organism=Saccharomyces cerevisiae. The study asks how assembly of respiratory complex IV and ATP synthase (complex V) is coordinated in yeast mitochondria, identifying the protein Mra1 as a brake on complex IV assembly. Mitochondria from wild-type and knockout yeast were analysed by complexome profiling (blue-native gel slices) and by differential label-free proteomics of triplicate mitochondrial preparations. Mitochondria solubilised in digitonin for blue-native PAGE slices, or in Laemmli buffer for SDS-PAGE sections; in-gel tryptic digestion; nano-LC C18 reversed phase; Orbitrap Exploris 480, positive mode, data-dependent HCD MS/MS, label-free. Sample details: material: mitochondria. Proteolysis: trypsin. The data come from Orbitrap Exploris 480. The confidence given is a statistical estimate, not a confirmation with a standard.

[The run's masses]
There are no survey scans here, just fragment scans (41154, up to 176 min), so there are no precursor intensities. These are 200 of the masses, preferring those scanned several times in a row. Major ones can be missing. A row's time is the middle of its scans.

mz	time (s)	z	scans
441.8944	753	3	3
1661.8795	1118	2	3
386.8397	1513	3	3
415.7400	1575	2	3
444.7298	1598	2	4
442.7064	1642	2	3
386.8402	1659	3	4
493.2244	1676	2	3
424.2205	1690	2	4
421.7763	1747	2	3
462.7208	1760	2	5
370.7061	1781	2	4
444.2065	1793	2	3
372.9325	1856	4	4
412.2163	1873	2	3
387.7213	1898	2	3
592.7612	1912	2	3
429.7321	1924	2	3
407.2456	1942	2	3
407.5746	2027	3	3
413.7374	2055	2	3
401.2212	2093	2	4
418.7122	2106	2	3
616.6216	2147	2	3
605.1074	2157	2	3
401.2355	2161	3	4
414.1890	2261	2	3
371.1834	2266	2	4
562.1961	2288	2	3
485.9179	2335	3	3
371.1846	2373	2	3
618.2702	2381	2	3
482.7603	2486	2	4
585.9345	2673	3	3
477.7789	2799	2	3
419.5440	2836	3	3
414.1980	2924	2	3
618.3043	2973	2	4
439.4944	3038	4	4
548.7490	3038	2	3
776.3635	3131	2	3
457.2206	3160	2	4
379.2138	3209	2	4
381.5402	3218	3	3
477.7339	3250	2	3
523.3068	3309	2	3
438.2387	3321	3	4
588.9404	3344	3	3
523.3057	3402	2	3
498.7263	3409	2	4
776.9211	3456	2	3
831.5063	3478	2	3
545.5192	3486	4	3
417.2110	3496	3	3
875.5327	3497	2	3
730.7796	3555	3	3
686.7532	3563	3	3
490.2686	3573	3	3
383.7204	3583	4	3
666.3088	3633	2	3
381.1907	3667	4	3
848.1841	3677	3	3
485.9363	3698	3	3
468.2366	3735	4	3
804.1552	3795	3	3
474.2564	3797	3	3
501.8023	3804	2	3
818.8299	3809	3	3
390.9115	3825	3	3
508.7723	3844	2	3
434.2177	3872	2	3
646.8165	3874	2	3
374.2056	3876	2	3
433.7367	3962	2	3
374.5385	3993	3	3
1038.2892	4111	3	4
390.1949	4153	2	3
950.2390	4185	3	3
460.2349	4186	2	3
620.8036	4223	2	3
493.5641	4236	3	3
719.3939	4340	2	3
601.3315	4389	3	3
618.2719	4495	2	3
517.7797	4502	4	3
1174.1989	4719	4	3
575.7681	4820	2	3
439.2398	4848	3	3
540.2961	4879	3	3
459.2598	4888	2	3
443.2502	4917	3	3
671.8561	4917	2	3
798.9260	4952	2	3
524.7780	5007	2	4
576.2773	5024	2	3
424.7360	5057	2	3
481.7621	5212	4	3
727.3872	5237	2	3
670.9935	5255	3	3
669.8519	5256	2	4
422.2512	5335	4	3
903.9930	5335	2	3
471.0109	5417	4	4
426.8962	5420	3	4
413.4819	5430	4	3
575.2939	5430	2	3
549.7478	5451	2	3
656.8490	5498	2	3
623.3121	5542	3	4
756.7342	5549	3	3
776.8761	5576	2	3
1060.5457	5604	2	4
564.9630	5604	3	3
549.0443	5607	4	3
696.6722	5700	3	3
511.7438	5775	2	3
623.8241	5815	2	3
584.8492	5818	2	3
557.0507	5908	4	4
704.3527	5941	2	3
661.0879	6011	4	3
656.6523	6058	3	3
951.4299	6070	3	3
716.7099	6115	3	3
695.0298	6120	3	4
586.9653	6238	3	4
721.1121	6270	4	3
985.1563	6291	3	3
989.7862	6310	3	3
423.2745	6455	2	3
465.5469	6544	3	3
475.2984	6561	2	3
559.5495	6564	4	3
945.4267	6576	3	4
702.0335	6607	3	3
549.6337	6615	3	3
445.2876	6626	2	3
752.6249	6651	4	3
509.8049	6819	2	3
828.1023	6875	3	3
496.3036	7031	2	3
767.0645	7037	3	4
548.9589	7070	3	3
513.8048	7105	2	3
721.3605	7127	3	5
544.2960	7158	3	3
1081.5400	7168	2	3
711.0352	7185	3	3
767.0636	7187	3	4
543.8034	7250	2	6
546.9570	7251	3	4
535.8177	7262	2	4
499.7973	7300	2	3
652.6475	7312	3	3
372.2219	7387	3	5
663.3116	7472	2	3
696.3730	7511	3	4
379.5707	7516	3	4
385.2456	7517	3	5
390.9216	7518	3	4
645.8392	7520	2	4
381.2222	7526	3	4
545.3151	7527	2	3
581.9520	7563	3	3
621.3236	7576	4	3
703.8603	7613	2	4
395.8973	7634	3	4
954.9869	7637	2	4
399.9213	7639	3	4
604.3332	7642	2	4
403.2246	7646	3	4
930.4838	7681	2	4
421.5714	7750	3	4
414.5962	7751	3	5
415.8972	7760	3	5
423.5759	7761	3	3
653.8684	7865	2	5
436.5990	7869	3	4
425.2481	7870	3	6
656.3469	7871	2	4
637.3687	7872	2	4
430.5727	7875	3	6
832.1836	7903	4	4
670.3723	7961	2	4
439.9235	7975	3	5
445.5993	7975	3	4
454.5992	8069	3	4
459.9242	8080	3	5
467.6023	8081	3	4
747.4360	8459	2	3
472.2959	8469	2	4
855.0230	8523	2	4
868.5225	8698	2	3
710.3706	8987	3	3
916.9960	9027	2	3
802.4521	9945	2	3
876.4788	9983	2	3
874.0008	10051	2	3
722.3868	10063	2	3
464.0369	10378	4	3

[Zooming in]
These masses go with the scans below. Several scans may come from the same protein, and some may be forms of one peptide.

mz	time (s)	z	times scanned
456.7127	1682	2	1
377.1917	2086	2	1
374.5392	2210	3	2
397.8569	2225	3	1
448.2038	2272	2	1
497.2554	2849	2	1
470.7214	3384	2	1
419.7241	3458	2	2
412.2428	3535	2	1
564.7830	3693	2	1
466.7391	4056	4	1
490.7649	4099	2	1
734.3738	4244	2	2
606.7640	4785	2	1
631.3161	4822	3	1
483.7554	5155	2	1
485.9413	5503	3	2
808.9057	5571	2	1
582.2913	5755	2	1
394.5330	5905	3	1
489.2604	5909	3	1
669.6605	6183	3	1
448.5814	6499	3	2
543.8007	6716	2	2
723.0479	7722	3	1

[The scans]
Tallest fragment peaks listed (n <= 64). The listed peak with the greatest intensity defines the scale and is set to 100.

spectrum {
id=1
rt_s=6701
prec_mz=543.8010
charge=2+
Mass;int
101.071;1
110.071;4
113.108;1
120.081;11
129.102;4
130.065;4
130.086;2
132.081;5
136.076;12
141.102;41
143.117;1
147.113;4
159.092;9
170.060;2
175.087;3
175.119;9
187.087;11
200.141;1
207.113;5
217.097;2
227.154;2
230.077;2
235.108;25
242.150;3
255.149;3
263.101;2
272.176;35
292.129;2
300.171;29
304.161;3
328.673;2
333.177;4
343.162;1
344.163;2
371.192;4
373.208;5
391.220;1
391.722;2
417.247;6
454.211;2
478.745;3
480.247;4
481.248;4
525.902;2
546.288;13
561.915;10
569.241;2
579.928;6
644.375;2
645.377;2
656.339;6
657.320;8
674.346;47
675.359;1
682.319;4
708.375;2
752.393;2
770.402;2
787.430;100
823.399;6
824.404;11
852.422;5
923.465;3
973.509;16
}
Fragment matches: {"y1 +R": 175.12, "y2 +E": 304.16, "y3 +L": 417.25, "y4 +E": 546.29, "y5 +Q": 674.35, "y6 +I": 787.43, "y7 +W": 973.51, "b2 +LW": 300.17, "y5-H2O": 656.34, "y5-NH3": 657.32, "y5-H2O^2": 328.67, "y6-NH3": 770.40, "y7-NH3^2": 478.75, "a2": 272.18, "internal IQ": 242.15, "internal IQE": 371.19, "Imm-Q": 101.07, "Imm-W": 159.09}
ID: LWIQELER
Confidence: 99%

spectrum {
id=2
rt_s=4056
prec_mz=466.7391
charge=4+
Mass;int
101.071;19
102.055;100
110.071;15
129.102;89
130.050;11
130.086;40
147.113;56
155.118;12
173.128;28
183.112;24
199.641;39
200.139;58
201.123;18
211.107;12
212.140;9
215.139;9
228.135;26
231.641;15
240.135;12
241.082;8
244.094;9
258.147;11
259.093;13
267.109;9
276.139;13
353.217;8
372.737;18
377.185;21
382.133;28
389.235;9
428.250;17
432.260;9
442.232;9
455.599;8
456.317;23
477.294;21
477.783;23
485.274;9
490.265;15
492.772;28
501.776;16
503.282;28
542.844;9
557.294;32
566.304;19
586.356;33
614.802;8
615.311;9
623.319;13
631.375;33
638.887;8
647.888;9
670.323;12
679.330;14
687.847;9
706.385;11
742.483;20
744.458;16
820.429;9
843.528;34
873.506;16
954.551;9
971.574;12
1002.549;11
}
Fragment matches: {"y1 +K": 147.11, "y3 +LE": 389.24, "y4 +N": 503.28, "y5 +K": 631.38, "y6 +I": 744.46, "y6^2": 372.74, "y7 +E": 873.51, "y8 +E": 1002.55, "y8^2": 501.78, "y9^2 +E": 566.30, "y10^2 +N": 623.32, "y11^2 +E": 687.85, "b2 +M(ox)K": 276.14, "b3 +T": 377.19, "b4 +L": 490.27, "y1-H2O": 129.10, "y1-NH3": 130.09, "y2-H2O": 258.15, "y4-H2O": 485.27, "y7-H2O^2": 428.25, "y8-H2O^2": 492.77, "y9-H2O^2": 557.29, "y10-NH3^2": 614.80, "y11-NH3^2": 679.33, "b2-CH4SO": 212.14, "Imm-E": 102.06}
ID: M(ox)KTLENEEEIKNLEK
Confidence: 99%

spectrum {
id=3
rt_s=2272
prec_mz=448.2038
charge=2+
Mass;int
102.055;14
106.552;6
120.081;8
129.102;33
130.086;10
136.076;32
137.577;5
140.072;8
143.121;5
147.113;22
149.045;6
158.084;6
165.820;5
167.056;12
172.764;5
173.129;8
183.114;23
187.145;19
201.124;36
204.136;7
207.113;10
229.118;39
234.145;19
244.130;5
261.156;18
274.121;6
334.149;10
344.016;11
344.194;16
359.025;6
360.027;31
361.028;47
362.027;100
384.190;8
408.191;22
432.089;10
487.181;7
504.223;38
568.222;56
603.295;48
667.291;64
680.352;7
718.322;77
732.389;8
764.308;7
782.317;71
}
Fragment matches: {"y1 +K": 147.11, "y2 +G": 204.14, "y3 +G": 261.16, "y4 +M(ox)": 408.19, "y5 +C(cam)": 568.22, "y6 +V": 667.29, "y6^2": 334.15, "y7 +D": 782.32, "b2 +LD": 229.12, "y1-H2O": 129.10, "y1-NH3": 130.09, "y3-NH3": 244.13, "y4-CH4SO": 344.19, "y5-CH4SO": 504.22, "y6-CH4SO": 603.30, "y7-CH4SO": 718.32, "y7-H2O": 764.31, "a2": 201.12}
ID: LDVC(cam)M(ox)GGK
Confidence: 99%

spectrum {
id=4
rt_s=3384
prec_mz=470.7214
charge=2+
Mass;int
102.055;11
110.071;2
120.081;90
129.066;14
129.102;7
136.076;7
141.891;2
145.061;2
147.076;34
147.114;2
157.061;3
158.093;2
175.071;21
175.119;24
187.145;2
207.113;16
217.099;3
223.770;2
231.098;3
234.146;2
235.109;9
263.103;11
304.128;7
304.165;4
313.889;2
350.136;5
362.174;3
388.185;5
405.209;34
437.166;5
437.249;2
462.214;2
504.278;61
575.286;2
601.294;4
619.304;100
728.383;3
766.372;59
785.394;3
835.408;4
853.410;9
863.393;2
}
Fragment matches: {"y1 +R": 175.12, "y2 +E": 304.17, "y3 +T": 405.21, "y4 +V": 504.28, "y5 +D": 619.30, "y6 +F": 766.37, "y7 +S": 853.41, "b2 +SS": 175.07, "b4 +FD": 437.17, "y1-NH3": 158.09, "y3-NH3": 388.19, "y5-H2O": 601.29, "b2-H2O": 157.06, "b3-H2O": 304.13, "a2": 147.08, "internal SF-CO": 207.11, "internal TE": 231.10, "internal SF": 235.11, "internal FD": 263.10, "internal SFD": 350.14, "internal FDV": 362.17, "Imm-E": 102.06, "Imm-F": 120.08}
ID: SSFDVTER
Confidence: 99%

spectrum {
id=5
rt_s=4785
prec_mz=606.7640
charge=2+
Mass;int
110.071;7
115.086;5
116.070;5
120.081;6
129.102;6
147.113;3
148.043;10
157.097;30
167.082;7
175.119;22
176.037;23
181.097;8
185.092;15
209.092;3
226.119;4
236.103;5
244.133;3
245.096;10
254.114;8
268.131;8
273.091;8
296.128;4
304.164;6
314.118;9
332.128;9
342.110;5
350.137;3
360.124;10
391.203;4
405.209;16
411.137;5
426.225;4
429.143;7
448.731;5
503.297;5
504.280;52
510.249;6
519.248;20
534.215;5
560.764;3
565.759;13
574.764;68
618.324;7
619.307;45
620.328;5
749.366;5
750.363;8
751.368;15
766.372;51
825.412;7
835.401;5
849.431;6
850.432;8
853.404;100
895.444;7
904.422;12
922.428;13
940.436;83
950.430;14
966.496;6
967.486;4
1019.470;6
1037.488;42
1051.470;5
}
Compared with scan 4, this peptide measures about 272.09 Da heavier. The peaks in common include scan 4's y1, y2, y3, y4, y5, y6 and y7.
Fragment matches: {"y1 +R": 175.12, "y2 +E": 304.16, "y3 +T": 405.21, "y4 +V": 504.28, "y5 +D": 619.31, "y6 +F": 766.37, "y7 +S": 853.40, "y8 +S": 940.44, "y9 +P": 1037.49, "y9^2": 519.25, "b1 +(fo)-M(ox)": 176.04, "b2 +P": 273.09, "b3 +S": 360.12, "y7-H2O": 835.40, "y8-H2O": 922.43, "y9-H2O": 1019.47, "y9-H2O^2": 510.25, "b2-CH4SO": 209.09, "b3-H2O": 342.11, "b4-H2O": 429.14, "a1": 148.04, "a2": 245.10, "a3": 332.13, "parent-CH4SO^2": 574.76, "internal PS-CO": 157.10, "internal PS-H2O": 167.08, "internal PS": 185.09, "internal SFD": 350.14, "Imm-F": 120.08}
ID: (fo)-M(ox)PSSFDVTER
Confidence: 90%

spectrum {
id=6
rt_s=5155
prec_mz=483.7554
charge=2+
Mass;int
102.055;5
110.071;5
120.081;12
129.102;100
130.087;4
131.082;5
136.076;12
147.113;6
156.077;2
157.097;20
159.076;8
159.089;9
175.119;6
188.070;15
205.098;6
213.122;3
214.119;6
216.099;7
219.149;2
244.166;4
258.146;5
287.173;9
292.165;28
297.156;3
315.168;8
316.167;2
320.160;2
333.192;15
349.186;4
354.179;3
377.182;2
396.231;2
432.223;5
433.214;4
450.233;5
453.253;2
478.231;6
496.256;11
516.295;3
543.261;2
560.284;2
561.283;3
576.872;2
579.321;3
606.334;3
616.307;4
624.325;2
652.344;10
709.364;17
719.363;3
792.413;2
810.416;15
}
Fragment matches: {"y1 +W": 205.10, "y2 +K": 333.19, "y3 +Y": 496.26, "y5 +GV": 652.34, "y6 +G": 709.36, "y7 +T": 810.42, "b2 +GV": 157.10, "b3 +T": 258.15, "b4 +G": 315.17, "y2-NH3": 316.17, "y7-H2O": 792.41, "b4-H2O": 297.16, "b5-H2O": 354.18, "b6-H2O": 453.25, "b7-H2O": 616.31, "a2": 129.10, "a4": 287.17, "internal TG-CO": 131.08, "internal TG": 159.08, "internal GGV": 214.12, "internal TGG": 216.10, "internal YK": 292.17, "internal GVY": 320.16, "internal GGVY": 377.18, "Imm-Y": 136.08, "Imm-W": 159.09}
ID: GVTGGVYKW
Confidence: 99%

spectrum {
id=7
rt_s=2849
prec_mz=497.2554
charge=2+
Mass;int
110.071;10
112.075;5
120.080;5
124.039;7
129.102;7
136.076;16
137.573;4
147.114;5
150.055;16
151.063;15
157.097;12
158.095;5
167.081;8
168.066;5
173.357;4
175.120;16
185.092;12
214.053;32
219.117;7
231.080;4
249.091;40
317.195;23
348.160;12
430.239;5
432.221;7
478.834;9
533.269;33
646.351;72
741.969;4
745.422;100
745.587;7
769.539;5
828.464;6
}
Fragment matches: {"y1 +R": 175.12, "y3 +AA": 317.20, "y4 +D": 432.22, "y5 +T": 533.27, "y6 +L": 646.35, "y7 +V": 745.42, "b2 +TM(ox)": 249.09, "b3 +V": 348.16, "y1-NH3": 158.10, "y8-CH4SO": 828.46, "b2-CH4SO": 185.09, "b2-H2O": 231.08}
ID: TM(ox)VLTDAAR
Confidence: 99%

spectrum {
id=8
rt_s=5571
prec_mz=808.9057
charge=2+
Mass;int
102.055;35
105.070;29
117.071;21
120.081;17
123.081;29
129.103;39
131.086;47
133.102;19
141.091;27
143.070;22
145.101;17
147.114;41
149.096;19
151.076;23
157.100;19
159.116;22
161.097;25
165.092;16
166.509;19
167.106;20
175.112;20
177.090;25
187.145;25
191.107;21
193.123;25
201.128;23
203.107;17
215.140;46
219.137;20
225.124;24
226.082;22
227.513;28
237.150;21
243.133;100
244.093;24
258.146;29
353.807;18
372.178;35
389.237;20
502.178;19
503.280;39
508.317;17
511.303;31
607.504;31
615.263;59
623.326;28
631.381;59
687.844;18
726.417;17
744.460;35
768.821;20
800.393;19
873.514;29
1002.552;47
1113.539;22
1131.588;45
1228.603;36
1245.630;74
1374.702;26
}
Relative to scan 2, the neutral mass is about 247.13 Da lighter. Shared peaks include scan 2's y3, y4, y5, y6, y7, y8, y10^2 and y11^2. Shifted by that mass: scan 2's b4 to 243.13 (b2 here).
Fragment matches: {"y1 +K": 147.11, "y3 +LE": 389.24, "y4 +N": 503.28, "y5 +K": 631.38, "y6 +I": 744.46, "y7 +E": 873.51, "y8 +E": 1002.55, "y9 +E": 1131.59, "y10 +N": 1245.63, "y10^2": 623.33, "y11 +E": 1374.70, "y11^2": 687.84, "b2 +(fo)-TL": 243.13, "b3 +E": 372.18, "b5 +NE": 615.26, "y1-H2O": 129.10, "y2-H2O": 258.15, "y10-NH3": 1228.60, "b2-H2O": 225.12, "a1": 102.06, "a2": 215.14, "parent-NH3^2": 800.39, "internal EN-H2O": 226.08, "internal EN": 244.09, "internal ENEE": 502.18}
ID: (fo)-TLENEEEIKNLEK
Confidence: 85%

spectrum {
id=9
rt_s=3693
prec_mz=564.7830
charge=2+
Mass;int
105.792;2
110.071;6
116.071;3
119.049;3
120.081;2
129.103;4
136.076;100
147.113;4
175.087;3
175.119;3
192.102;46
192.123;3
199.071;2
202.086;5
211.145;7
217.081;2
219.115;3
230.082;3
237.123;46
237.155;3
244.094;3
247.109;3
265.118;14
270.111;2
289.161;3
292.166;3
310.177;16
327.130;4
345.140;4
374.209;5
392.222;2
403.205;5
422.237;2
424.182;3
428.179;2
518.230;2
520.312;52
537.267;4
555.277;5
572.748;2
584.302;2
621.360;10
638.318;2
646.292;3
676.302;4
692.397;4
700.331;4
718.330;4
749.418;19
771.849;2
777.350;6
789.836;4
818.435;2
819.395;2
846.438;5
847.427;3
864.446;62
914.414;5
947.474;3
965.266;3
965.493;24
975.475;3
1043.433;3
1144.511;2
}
Fragment matches: {"y1 +K": 147.11, "y2 +Y": 310.18, "y4 +PL": 520.31, "y5 +T": 621.36, "y6 +A": 692.40, "y7 +G": 749.42, "y8 +N(deam)": 864.45, "y9 +T": 965.49, "b2 +YT": 265.12, "b8": 819.40, "y1-H2O": 129.10, "y2-H2O": 292.17, "y8-H2O": 846.44, "y8-NH3": 847.43, "y9-H2O": 947.47, "b2-H2O": 247.11, "a2": 237.12, "internal TN(deam)-H2O": 199.07, "internal PL": 211.15, "internal TN(deam)": 217.08, "internal N(deam)GA": 244.09, "internal TN(deam)GA": 345.14, "internal PLY": 374.21, "Imm-Y": 136.08}
ID: YTN(deam)GATPLYK
Confidence: 99%

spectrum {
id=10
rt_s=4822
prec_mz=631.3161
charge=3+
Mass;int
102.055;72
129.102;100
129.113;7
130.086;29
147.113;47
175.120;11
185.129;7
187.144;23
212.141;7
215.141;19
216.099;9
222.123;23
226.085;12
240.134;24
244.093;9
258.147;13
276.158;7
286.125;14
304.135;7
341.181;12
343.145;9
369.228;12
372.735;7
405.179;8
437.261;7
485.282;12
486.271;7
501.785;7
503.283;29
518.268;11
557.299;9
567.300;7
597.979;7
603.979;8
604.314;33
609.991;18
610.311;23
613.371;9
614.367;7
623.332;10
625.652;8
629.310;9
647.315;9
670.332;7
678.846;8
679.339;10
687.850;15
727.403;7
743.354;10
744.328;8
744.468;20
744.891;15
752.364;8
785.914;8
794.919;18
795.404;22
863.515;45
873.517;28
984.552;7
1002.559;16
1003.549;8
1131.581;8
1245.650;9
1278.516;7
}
Against scan 2, the neutral mass is about 28.00 Da heavier. The peaks in common include that scan's y4, y6, y6^2, y7, y8, y8^2, y10^2 and y11^2. Shifted by that mass: that scan's b2 to 304.14, b3 to 405.18, b4 to 518.27.
Fragment matches: {"y1 +K": 147.11, "y2 +E": 276.16, "y4 +NL": 503.28, "y6 +IK": 744.47, "y6^2": 372.74, "y7 +E": 873.52, "y7^2": 437.26, "y8 +E": 1002.56, "y8^2": 501.79, "y9 +E": 1131.58, "y10 +N": 1245.65, "y10^2": 623.33, "y11^2 +E": 687.85, "y13^2 +TL": 794.92, "b2 +(fo)-M(ox)K": 304.14, "b3 +T": 405.18, "b4 +L": 518.27, "b5 +E": 647.32, "b12^2": 752.36, "y1-H2O": 129.10, "y1-NH3": 130.09, "y2-H2O": 258.15, "y4-H2O": 485.28, "y4-NH3": 486.27, "y5-H2O": 613.37, "y5-NH3": 614.37, "y8-H2O": 984.55, "y9-H2O^2": 557.30, "y11-H2O^2": 678.85, "y11-NH3^2": 679.34, "y13-H2O^2": 785.91, "b2-H2O": 286.13, "b5-H2O": 629.31, "b6-NH3": 744.33, "b12-H2O^2": 743.35, "parent-CH4SO^3": 609.99, "parent-NH3^3": 625.65, "internal TL-CO": 187.14, "internal TL": 215.14, "internal EN-CO": 216.10, "internal EN-H2O": 226.09, "internal EN": 244.09, "Imm-E": 102.06}
ID: (fo)-M(ox)KTLENEEEIKNLEK
Confidence: 85%

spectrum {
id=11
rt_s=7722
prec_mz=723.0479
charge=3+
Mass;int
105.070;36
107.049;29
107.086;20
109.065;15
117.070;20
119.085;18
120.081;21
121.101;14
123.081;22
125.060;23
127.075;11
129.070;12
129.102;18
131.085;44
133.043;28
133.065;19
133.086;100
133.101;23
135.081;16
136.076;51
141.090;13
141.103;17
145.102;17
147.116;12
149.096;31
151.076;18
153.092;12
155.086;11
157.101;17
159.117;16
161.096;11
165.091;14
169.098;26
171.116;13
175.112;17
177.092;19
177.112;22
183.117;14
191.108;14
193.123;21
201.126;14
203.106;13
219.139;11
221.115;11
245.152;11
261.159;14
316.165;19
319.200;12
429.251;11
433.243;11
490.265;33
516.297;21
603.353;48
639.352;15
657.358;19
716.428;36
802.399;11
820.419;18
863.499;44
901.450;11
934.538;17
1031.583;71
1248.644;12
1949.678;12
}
Fragment matches: {"y1 +K": 147.12, "y3 +TA": 319.20, "y4 +N": 433.24, "y5 +G": 490.27, "y6 +I": 603.35, "y7 +I": 716.43, "y8 +F": 863.50, "y9 +A": 934.54, "y10 +P": 1031.58, "y10^2": 516.30, "y12 +GC(cam)": 1248.64, "b7": 657.36, "b8 +Y": 820.42, "y1-H2O": 129.10, "y2-NH3": 201.13, "b7-H2O": 639.35, "b8-H2O": 802.40, "internal PAF": 316.17, "internal PAFI": 429.25, "Imm-F": 120.08, "Imm-C(cam)": 133.04, "Imm-Y": 136.08}
ID: TQGIGSIYVGC(cam)PAFIIGNTAK
Confidence: 99%

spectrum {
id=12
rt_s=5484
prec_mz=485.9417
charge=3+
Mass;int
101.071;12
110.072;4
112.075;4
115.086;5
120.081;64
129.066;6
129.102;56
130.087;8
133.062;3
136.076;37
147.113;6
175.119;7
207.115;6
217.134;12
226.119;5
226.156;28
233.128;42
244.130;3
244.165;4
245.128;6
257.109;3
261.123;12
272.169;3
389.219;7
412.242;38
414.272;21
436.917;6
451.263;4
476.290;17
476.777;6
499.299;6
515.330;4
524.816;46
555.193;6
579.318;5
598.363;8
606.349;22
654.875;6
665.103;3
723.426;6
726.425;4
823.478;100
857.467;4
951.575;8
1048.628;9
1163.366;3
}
Fragment matches: {"y1 +R": 175.12, "y2 +P": 272.17, "y4 +NL": 499.30, "y5 +V": 598.36, "y6 +Q": 726.43, "y7 +P": 823.48, "y7^2": 412.24, "y8 +K": 951.58, "y8^2": 476.29, "y9 +P": 1048.63, "y9^2": 524.82, "y10^2 +Y": 606.35, "y11^2 +P": 654.88, "y11^3": 436.92, "b2 +FP": 245.13, "a2": 217.13, "internal PQ": 226.12, "internal PK": 226.16, "internal PY-CO": 233.13, "internal PY": 261.12, "internal YPK": 389.22, "internal PKPQ": 451.26, "Imm-Q": 101.07, "Imm-F": 120.08, "Imm-Y": 136.08}
ID: FPYPKPQVNLPR
Confidence: 99%

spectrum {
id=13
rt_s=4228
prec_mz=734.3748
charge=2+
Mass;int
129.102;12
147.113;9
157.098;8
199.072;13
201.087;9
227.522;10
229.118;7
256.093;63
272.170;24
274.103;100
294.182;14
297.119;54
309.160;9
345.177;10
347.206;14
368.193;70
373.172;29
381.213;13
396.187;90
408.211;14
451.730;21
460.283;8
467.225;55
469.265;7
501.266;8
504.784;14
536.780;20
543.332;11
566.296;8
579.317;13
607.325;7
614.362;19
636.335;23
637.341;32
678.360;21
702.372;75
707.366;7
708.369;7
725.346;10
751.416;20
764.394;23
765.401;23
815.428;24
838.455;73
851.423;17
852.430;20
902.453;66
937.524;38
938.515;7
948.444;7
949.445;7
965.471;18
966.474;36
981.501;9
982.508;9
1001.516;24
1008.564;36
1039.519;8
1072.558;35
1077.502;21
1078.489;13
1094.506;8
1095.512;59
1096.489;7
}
Fragment matches: {"y3 +ATR": 347.21, "y4 +L": 460.28, "y5 +M(ox)": 607.33, "y6 +A": 678.36, "y7 +H": 815.43, "y7^2": 408.21, "y8 +S": 902.45, "y8^2": 451.73, "y9 +V": 1001.52, "y9^2": 501.27, "y10 +A": 1072.56, "y10^2": 536.78, "b3 +(pyro)-QAN": 297.12, "b4 +V": 396.19, "b5 +A": 467.23, "b6 +V": 566.30, "y6-CH4SO": 614.36, "y8-CH4SO": 838.46, "y9-CH4SO": 937.52, "y9-CH4SO^2": 469.27, "y10-CH4SO": 1008.56, "y10-CH4SO^2": 504.78, "a4": 368.19, "parent-CH4SO^2": 702.37}
ID: (pyro)-QANVAVSHAM(ox)LATR
Confidence: 99%

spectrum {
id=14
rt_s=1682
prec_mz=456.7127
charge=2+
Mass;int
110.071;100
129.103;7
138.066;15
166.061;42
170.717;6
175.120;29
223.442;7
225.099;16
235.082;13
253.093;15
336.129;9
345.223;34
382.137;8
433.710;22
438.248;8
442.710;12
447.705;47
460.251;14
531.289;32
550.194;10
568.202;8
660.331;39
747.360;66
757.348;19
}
Fragment matches: {"y1 +R": 175.12, "y3 +AV": 345.22, "y4 +D": 460.25, "y5 +A": 531.29, "y6 +E": 660.33, "y7 +S": 747.36, "b1 +(fo)-H": 166.06, "b2 +S": 253.09, "b3 +E": 382.14, "b5 +AD": 568.20, "b2-H2O": 235.08, "b5-H2O": 550.19, "a1": 138.07, "a2": 225.10, "parent-H2O^2": 447.71, "Imm-H": 110.07}
ID: (fo)-HSEADAVR
Confidence: 90%

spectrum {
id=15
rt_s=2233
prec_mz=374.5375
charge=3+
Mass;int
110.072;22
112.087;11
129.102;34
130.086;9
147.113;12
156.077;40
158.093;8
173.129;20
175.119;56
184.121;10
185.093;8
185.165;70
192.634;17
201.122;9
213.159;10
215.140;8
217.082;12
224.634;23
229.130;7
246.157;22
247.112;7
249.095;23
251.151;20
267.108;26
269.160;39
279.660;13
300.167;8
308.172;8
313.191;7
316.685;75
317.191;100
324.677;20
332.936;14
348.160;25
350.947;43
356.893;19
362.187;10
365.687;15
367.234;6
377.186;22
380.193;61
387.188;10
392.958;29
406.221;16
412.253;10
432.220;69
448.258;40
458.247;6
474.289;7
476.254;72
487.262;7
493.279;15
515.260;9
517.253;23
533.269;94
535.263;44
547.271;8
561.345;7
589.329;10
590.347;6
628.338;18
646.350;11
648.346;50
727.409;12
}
Compared with scan 7, the neutral mass is about 128.09 Da heavier. Recurring here: that scan's y1, y3, y4, y5 and y6. Shifted by that mass: that scan's b2 to 377.19 (b3 here), b3 to 476.25 (b4 here).
Fragment matches: {"y1 +R": 175.12, "y2 +A": 246.16, "y3 +A": 317.19, "y4 +D": 432.22, "y5 +T": 533.27, "y6 +L": 646.35, "b3 +KTM(ox)": 377.19, "b4 +V": 476.25, "y1-NH3": 158.09, "y2-NH3": 229.13, "y3-NH3": 300.17, "y5-H2O": 515.26, "y6-H2O": 628.34, "y7-H2O": 727.41, "b4-CH4SO": 412.25, "b4-H2O": 458.25, "a4": 448.26, "internal TM(ox)V": 348.16, "Imm-R-NH3": 112.09}
ID: KTM(ox)VLTDAAR
Confidence: 99%

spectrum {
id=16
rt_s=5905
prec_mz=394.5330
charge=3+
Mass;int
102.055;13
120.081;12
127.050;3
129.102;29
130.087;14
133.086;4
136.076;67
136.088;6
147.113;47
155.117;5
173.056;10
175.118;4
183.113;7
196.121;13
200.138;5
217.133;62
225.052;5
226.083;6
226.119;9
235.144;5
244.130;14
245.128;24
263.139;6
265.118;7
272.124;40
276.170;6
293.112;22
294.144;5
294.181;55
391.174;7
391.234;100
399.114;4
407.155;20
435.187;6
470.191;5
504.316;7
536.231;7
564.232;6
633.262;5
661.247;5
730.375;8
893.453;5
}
Fragment matches: {"y1 +K": 147.11, "y2 +F": 294.18, "y3 +P": 391.23, "y3^2": 196.12, "y4 +I": 504.32, "b2 +DG": 173.06, "b3 +V": 272.12, "b4 +Y": 435.19, "b5 +E": 564.23, "y1-H2O": 129.10, "y1-NH3": 130.09, "y2-H2O": 276.17, "y6-NH3": 730.38, "b6-NH3": 661.25, "a3": 244.13, "a5": 536.23, "internal PF-CO": 217.13, "internal VY-CO": 235.14, "internal PF": 245.13, "internal VY": 263.14, "internal YE-CO": 265.12, "internal YE": 293.11, "internal YEN": 407.16, "Imm-E": 102.06, "Imm-F": 120.08, "Imm-Y": 136.08}
ID: DGVYENIPFK
Confidence: 99%

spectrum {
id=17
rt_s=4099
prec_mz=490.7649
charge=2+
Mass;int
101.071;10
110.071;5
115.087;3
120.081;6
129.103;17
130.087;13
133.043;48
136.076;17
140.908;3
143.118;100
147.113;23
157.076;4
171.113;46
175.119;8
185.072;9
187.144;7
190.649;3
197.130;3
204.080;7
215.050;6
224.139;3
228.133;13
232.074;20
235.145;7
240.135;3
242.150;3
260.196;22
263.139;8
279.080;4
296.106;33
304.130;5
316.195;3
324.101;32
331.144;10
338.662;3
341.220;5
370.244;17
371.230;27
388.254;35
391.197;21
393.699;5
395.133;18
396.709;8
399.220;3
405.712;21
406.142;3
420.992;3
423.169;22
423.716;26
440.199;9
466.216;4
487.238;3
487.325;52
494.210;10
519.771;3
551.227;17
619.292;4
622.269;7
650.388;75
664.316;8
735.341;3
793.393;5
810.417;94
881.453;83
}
Fragment matches: {"y1 +K": 147.11, "y2 +L": 260.20, "y3 +Q": 388.25, "y4 +V": 487.33, "y5 +Y": 650.39, "y6 +C(cam)": 810.42, "y6^2": 405.71, "y7 +A": 881.45, "b2 +VA": 171.11, "b3 +C(cam)": 331.14, "b4 +Y": 494.21, "y1-H2O": 129.10, "y1-NH3": 130.09, "y3-H2O": 370.24, "y3-NH3": 371.23, "y6-NH3": 793.39, "a2": 143.12, "internal AC(cam)-CO": 204.08, "internal VQ": 228.13, "internal AC(cam)": 232.07, "internal YV-CO": 235.15, "internal QL": 242.15, "internal YV": 263.14, "internal C(cam)Y-CO": 296.11, "internal C(cam)Y": 324.10, "internal VQL": 341.22, "internal YVQ": 391.20, "internal C(cam)YV": 423.17, "internal C(cam)YVQ": 551.23, "Imm-Q": 101.07, "Imm-C(cam)": 133.04, "Imm-Y": 136.08}
ID: VAC(cam)YVQLK
Confidence: 99%

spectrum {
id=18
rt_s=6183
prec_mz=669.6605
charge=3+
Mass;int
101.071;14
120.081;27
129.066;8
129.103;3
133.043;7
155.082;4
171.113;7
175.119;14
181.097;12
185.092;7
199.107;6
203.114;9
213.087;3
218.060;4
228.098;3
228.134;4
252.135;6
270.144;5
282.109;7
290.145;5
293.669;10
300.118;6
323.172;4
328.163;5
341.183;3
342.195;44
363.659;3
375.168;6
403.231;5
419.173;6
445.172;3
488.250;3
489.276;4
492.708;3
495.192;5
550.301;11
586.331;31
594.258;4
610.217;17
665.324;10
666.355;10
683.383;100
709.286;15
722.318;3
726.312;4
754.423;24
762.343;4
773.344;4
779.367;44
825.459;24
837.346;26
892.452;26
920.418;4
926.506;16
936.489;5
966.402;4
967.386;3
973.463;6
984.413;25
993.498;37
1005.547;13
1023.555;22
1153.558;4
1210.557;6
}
Fragment matches: no ion series assigned
ID: not identified

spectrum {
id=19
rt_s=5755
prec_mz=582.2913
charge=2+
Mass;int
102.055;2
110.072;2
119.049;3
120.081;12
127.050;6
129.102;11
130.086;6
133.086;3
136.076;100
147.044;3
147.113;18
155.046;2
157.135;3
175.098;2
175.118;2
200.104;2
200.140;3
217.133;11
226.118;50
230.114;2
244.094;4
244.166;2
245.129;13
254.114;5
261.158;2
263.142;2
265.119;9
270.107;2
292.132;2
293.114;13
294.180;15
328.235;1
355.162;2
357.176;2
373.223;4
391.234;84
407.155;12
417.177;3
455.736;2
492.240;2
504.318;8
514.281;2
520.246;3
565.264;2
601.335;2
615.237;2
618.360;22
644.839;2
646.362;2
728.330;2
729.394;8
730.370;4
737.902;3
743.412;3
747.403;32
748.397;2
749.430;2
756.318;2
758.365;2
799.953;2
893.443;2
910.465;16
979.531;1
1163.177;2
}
Compared with scan 16, the neutral mass is about 18.01 Da lighter. Shared peaks include scan 16's y1, y2, y3 and y4. Shifted by that mass: that scan's b2 to 155.05, b3 to 254.11, b4 to 417.18.
Fragment matches: {"y1 +K": 147.11, "y2 +F": 294.18, "y3 +P": 391.23, "y4 +I": 504.32, "y5 +N": 618.36, "y6 +E": 747.40, "y7 +Y": 910.47, "y7^2": 455.74, "b2 +D(-h2o)G": 155.05, "b3 +V": 254.11, "b4 +Y": 417.18, "y1-H2O": 129.10, "y1-NH3": 130.09, "y3-H2O": 373.22, "y5-NH3": 601.34, "y6-H2O": 729.39, "y6-NH3": 730.37, "y7-NH3": 893.44, "b7-NH3": 756.32, "a2": 127.05, "a3": 226.12, "internal PF-CO": 217.13, "internal EN": 244.09, "internal PF": 245.13, "internal YE-CO": 265.12, "internal YE": 293.11, "internal ENI": 357.18, "internal YEN": 407.16, "Imm-E": 102.06, "Imm-F": 120.08, "Imm-Y": 136.08}
ID: D(-h2o)GVYENIPFK
Confidence: 85%

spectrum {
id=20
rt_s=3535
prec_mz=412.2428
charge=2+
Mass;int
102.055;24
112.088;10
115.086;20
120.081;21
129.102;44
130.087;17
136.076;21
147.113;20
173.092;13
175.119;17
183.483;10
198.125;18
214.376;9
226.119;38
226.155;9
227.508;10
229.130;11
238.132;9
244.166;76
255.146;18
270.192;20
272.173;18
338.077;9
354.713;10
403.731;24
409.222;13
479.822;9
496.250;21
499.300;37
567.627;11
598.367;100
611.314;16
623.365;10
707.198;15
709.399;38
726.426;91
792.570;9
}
Compared with scan 12, the neutral mass is about 632.33 Da lighter. Recurring here: scan 12's y1, y2, y4, y5 and y6.
Fragment matches: {"y1 +R": 175.12, "y2 +P": 272.17, "y4 +NL": 499.30, "y5 +V": 598.37, "y6 +Q": 726.43, "b2 +PQ": 226.12, "y2-NH3": 255.15, "y6-NH3": 709.40, "a2": 198.13, "parent-NH3^2": 403.73, "Imm-R-NH3": 112.09}
ID: PQVNLPR
Confidence: 99%

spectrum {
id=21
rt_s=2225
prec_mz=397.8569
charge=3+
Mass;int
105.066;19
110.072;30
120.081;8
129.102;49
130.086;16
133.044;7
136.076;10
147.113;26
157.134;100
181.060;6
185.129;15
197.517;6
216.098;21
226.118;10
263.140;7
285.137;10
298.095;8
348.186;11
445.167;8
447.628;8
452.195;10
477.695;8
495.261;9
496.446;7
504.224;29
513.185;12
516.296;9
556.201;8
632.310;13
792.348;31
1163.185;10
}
Fragment matches: {"y1 +K": 147.11, "y3 +SN": 348.19, "y4 +F": 495.26, "y6 +C(cam)H": 792.35, "y8^2 +SQ": 504.22, "b2 +AI": 185.13, "y1-H2O": 129.10, "y1-NH3": 130.09, "y7-NH3^2": 452.20, "a2": 157.13, "internal SQ": 216.10, "internal HF": 285.14, "internal C(cam)H": 298.10, "internal C(cam)HF": 445.17, "internal SQC(cam)H": 513.19, "Imm-H": 110.07, "Imm-F": 120.08, "Imm-C(cam)": 133.04}
ID: AISQC(cam)HFSNK
Confidence: 98%

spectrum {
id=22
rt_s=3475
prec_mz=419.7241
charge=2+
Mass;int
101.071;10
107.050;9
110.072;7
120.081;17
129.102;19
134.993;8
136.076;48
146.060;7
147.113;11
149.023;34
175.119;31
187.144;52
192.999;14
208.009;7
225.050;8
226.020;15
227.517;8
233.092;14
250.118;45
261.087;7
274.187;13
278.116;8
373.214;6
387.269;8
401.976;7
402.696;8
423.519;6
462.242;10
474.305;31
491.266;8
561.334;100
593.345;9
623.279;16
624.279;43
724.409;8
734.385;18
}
Fragment matches: {"y1 +R": 175.12, "y2 +V": 274.19, "y3 +L": 387.27, "y4 +S": 474.31, "y5 +S": 561.33, "y6 +Y": 724.41, "b2 +NY": 278.12, "b2-NH3": 261.09, "a2": 250.12, "Imm-Y": 136.08}
ID: NYSSLVR
Confidence: 99%

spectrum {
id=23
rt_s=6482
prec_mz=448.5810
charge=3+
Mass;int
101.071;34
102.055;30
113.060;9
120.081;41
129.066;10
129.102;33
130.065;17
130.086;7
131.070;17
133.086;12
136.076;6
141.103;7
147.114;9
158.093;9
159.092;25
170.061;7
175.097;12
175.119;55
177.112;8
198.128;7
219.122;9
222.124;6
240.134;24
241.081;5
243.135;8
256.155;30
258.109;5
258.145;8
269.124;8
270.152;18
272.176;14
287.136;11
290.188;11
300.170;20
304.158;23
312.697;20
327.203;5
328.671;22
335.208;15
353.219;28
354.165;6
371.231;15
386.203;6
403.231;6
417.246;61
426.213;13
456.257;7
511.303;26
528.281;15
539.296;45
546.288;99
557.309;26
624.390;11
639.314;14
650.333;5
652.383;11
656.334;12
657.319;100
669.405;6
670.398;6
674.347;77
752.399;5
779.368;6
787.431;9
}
Relative to scan 1, this peptide measures about 257.13 Da heavier. Recurring here: scan 1's y1, y3, y4, y5 and y6. Moved by the same mass: scan 1's b2 to 557.31 (b4 here).
Fragment matches: {"y1 +R": 175.12, "y3 +LE": 417.25, "y4 +E": 546.29, "y5 +Q": 674.35, "y6 +I": 787.43, "b2 +EK": 258.15, "b3 +L": 371.23, "b4 +W": 557.31, "b5 +I": 670.40, "y1-NH3": 158.09, "y2-NH3": 287.14, "y4-H2O": 528.28, "y5-H2O": 656.33, "y5-NH3": 657.32, "y5-H2O^2": 328.67, "b2-H2O": 240.13, "b3-H2O": 353.22, "b3-H2O^2": 177.11, "b4-H2O": 539.30, "b4-H2O^2": 270.15, "b5-H2O": 652.38, "a1": 102.06, "internal EL": 243.14, "internal QE": 258.11, "internal LW-CO": 272.18, "internal LW": 300.17, "Imm-Q": 101.07, "Imm-W": 159.09}
ID: EKLWIQELER
Confidence: 99%

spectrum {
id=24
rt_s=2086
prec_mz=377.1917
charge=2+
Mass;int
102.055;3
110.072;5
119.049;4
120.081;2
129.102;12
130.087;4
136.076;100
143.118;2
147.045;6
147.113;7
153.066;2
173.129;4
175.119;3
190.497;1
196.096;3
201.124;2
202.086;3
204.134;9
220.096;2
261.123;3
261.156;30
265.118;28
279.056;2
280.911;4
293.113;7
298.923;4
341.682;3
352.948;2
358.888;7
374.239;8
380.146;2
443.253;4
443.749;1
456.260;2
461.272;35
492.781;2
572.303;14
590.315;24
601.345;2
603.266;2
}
Fragment matches: {"y1 +K": 147.11, "y2 +G": 204.13, "y3 +G": 261.16, "y4 +L": 374.24, "y5 +S": 461.27, "y6 +E": 590.32, "b2 +YE": 293.11, "b3 +S": 380.15, "y1-H2O": 129.10, "y1-NH3": 130.09, "y6-H2O": 572.30, "a2": 265.12, "internal SL-CO": 173.13, "internal SL": 201.12, "Imm-E": 102.06, "Imm-Y": 136.08}
ID: YESLGGK
Confidence: 99%

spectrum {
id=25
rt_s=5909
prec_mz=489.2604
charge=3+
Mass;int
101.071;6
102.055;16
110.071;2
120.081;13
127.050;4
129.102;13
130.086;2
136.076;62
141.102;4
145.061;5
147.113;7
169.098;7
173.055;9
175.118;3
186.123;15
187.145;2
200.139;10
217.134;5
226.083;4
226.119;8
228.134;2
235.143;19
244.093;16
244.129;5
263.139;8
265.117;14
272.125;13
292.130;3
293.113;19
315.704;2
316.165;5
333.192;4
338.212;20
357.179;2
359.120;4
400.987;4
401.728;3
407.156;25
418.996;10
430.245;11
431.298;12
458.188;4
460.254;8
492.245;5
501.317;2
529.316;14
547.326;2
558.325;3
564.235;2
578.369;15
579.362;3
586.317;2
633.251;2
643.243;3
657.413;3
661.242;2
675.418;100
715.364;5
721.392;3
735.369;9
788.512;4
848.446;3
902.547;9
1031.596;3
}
Against scan 16, this peptide measures about 284.18 Da heavier. Shared peaks include that scan's b2, b3, b5 and y1. Shifted by that mass, divided by the ion's charge: that scan's y2 to 578.37 (y4 here), y3 to 675.42 (y5 here), y3^2 to 338.21 (y5^2 here), y4 to 788.51 (y6 here).
Fragment matches: {"y1 +K": 147.11, "y3 +K(cam)V": 431.30, "y4 +F": 578.37, "y5 +P": 675.42, "y5^2": 338.21, "y6 +I": 788.51, "y7 +N": 902.55, "y8 +E": 1031.60, "b2 +DG": 173.06, "b3 +V": 272.13, "b5 +YE": 564.24, "y1-H2O": 129.10, "y1-NH3": 130.09, "b6-NH3": 661.24, "a2": 145.06, "a3": 244.13, "internal NI-CO": 200.14, "internal EN-H2O": 226.08, "internal NI": 228.13, "internal VY-CO": 235.14, "internal EN": 244.09, "internal VY": 263.14, "internal YE-CO": 265.12, "internal YE": 293.11, "internal FK(cam)": 333.19, "internal ENI": 357.18, "internal YEN": 407.16, "internal PFK(cam)": 430.25, "internal PFK(cam)V": 529.32, "Imm-E": 102.06, "Imm-F": 120.08, "Imm-Y": 136.08}
ID: DGVYENIPFK(cam)VK
Confidence: 75%

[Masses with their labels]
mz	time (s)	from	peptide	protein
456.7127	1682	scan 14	(fo)-HSEADAVR	YME1
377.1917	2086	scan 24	YESLGGK	YME1
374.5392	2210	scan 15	KTM(ox)VLTDAAR	YME1
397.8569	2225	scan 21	AISQC(cam)HFSNK	MRPL22
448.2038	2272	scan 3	LDVC(cam)M(ox)GGK	YME1
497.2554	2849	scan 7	TM(ox)VLTDAAR	YME1
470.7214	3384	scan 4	SSFDVTER	RCF1
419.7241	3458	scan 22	NYSSLVR	CTP1
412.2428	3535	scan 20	PQVNLPR	IMP2
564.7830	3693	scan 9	YTN(deam)GATPLYK	YME1
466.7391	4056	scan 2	M(ox)KTLENEEEIKNLEK	RCF1
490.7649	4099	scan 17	VAC(cam)YVQLK	COX8
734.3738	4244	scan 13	(pyro)-QANVAVSHAM(ox)LATR	YME1
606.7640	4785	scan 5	(fo)-M(ox)PSSFDVTER	RCF1
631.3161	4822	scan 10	(fo)-M(ox)KTLENEEEIKNLEK	RCF1
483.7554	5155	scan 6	GVTGGVYKW	MRPL22
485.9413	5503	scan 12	FPYPKPQVNLPR	IMP2
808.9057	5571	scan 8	(fo)-TLENEEEIKNLEK	RCF1
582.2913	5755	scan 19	D(-h2o)GVYENIPFK	COX8
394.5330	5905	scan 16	DGVYENIPFK	COX8
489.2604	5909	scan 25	DGVYENIPFK(cam)VK (uncertain)	COX8, if the peptide is right
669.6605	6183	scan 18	unlabelled	-
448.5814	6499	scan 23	EKLWIQELER	RCF1
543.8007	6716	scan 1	LWIQELER	RCF1
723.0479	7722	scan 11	TQGIGSIYVGC(cam)PAFIIGNTAK	CTP1

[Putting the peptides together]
- Scans 1, 2, 4, 5, 8, 10 and 23: 6 peptides of Respiratory supercomplex factor 1, mitochondrial (RCF1, Q03713). These scans cover residues 4-13, 107-116 and 133-147 of its 159 residues.
- Scans 3, 7, 9, 13, 14, 15 and 24: 7 peptides of Mitochondrial inner membrane i-AAA protease supercomplex subunit YME1 (YME1, P32795). These scans cover residues 94-107, 166-173, 306-312, 525-534, 550-559 and 592-599 of its 747 residues.
- Scans 6 and 21: 2 peptides of Large ribosomal subunit protein uL22m (MRPL22, P53881). These scans cover residues 192-201 and 301-309 of its 309 residues.
- Scans 11 and 22: 2 peptides of Tricarboxylate transport protein (CTP1, P38152). These scans cover residues 63-83 and 158-164 of its 299 residues.
- Scans 12 and 20: 2 peptides of Mitochondrial inner membrane protease subunit 2 (IMP2, P46972). These scans cover residues 105-116 of its 177 residues.
- Scans 16, 17 and 19: 2 peptides of Cytochrome c oxidase subunit 8, mitochondrial (COX8, P04039). These scans cover residues 32-41 and 66-73 of its 78 residues. Scan 25 may belong here too.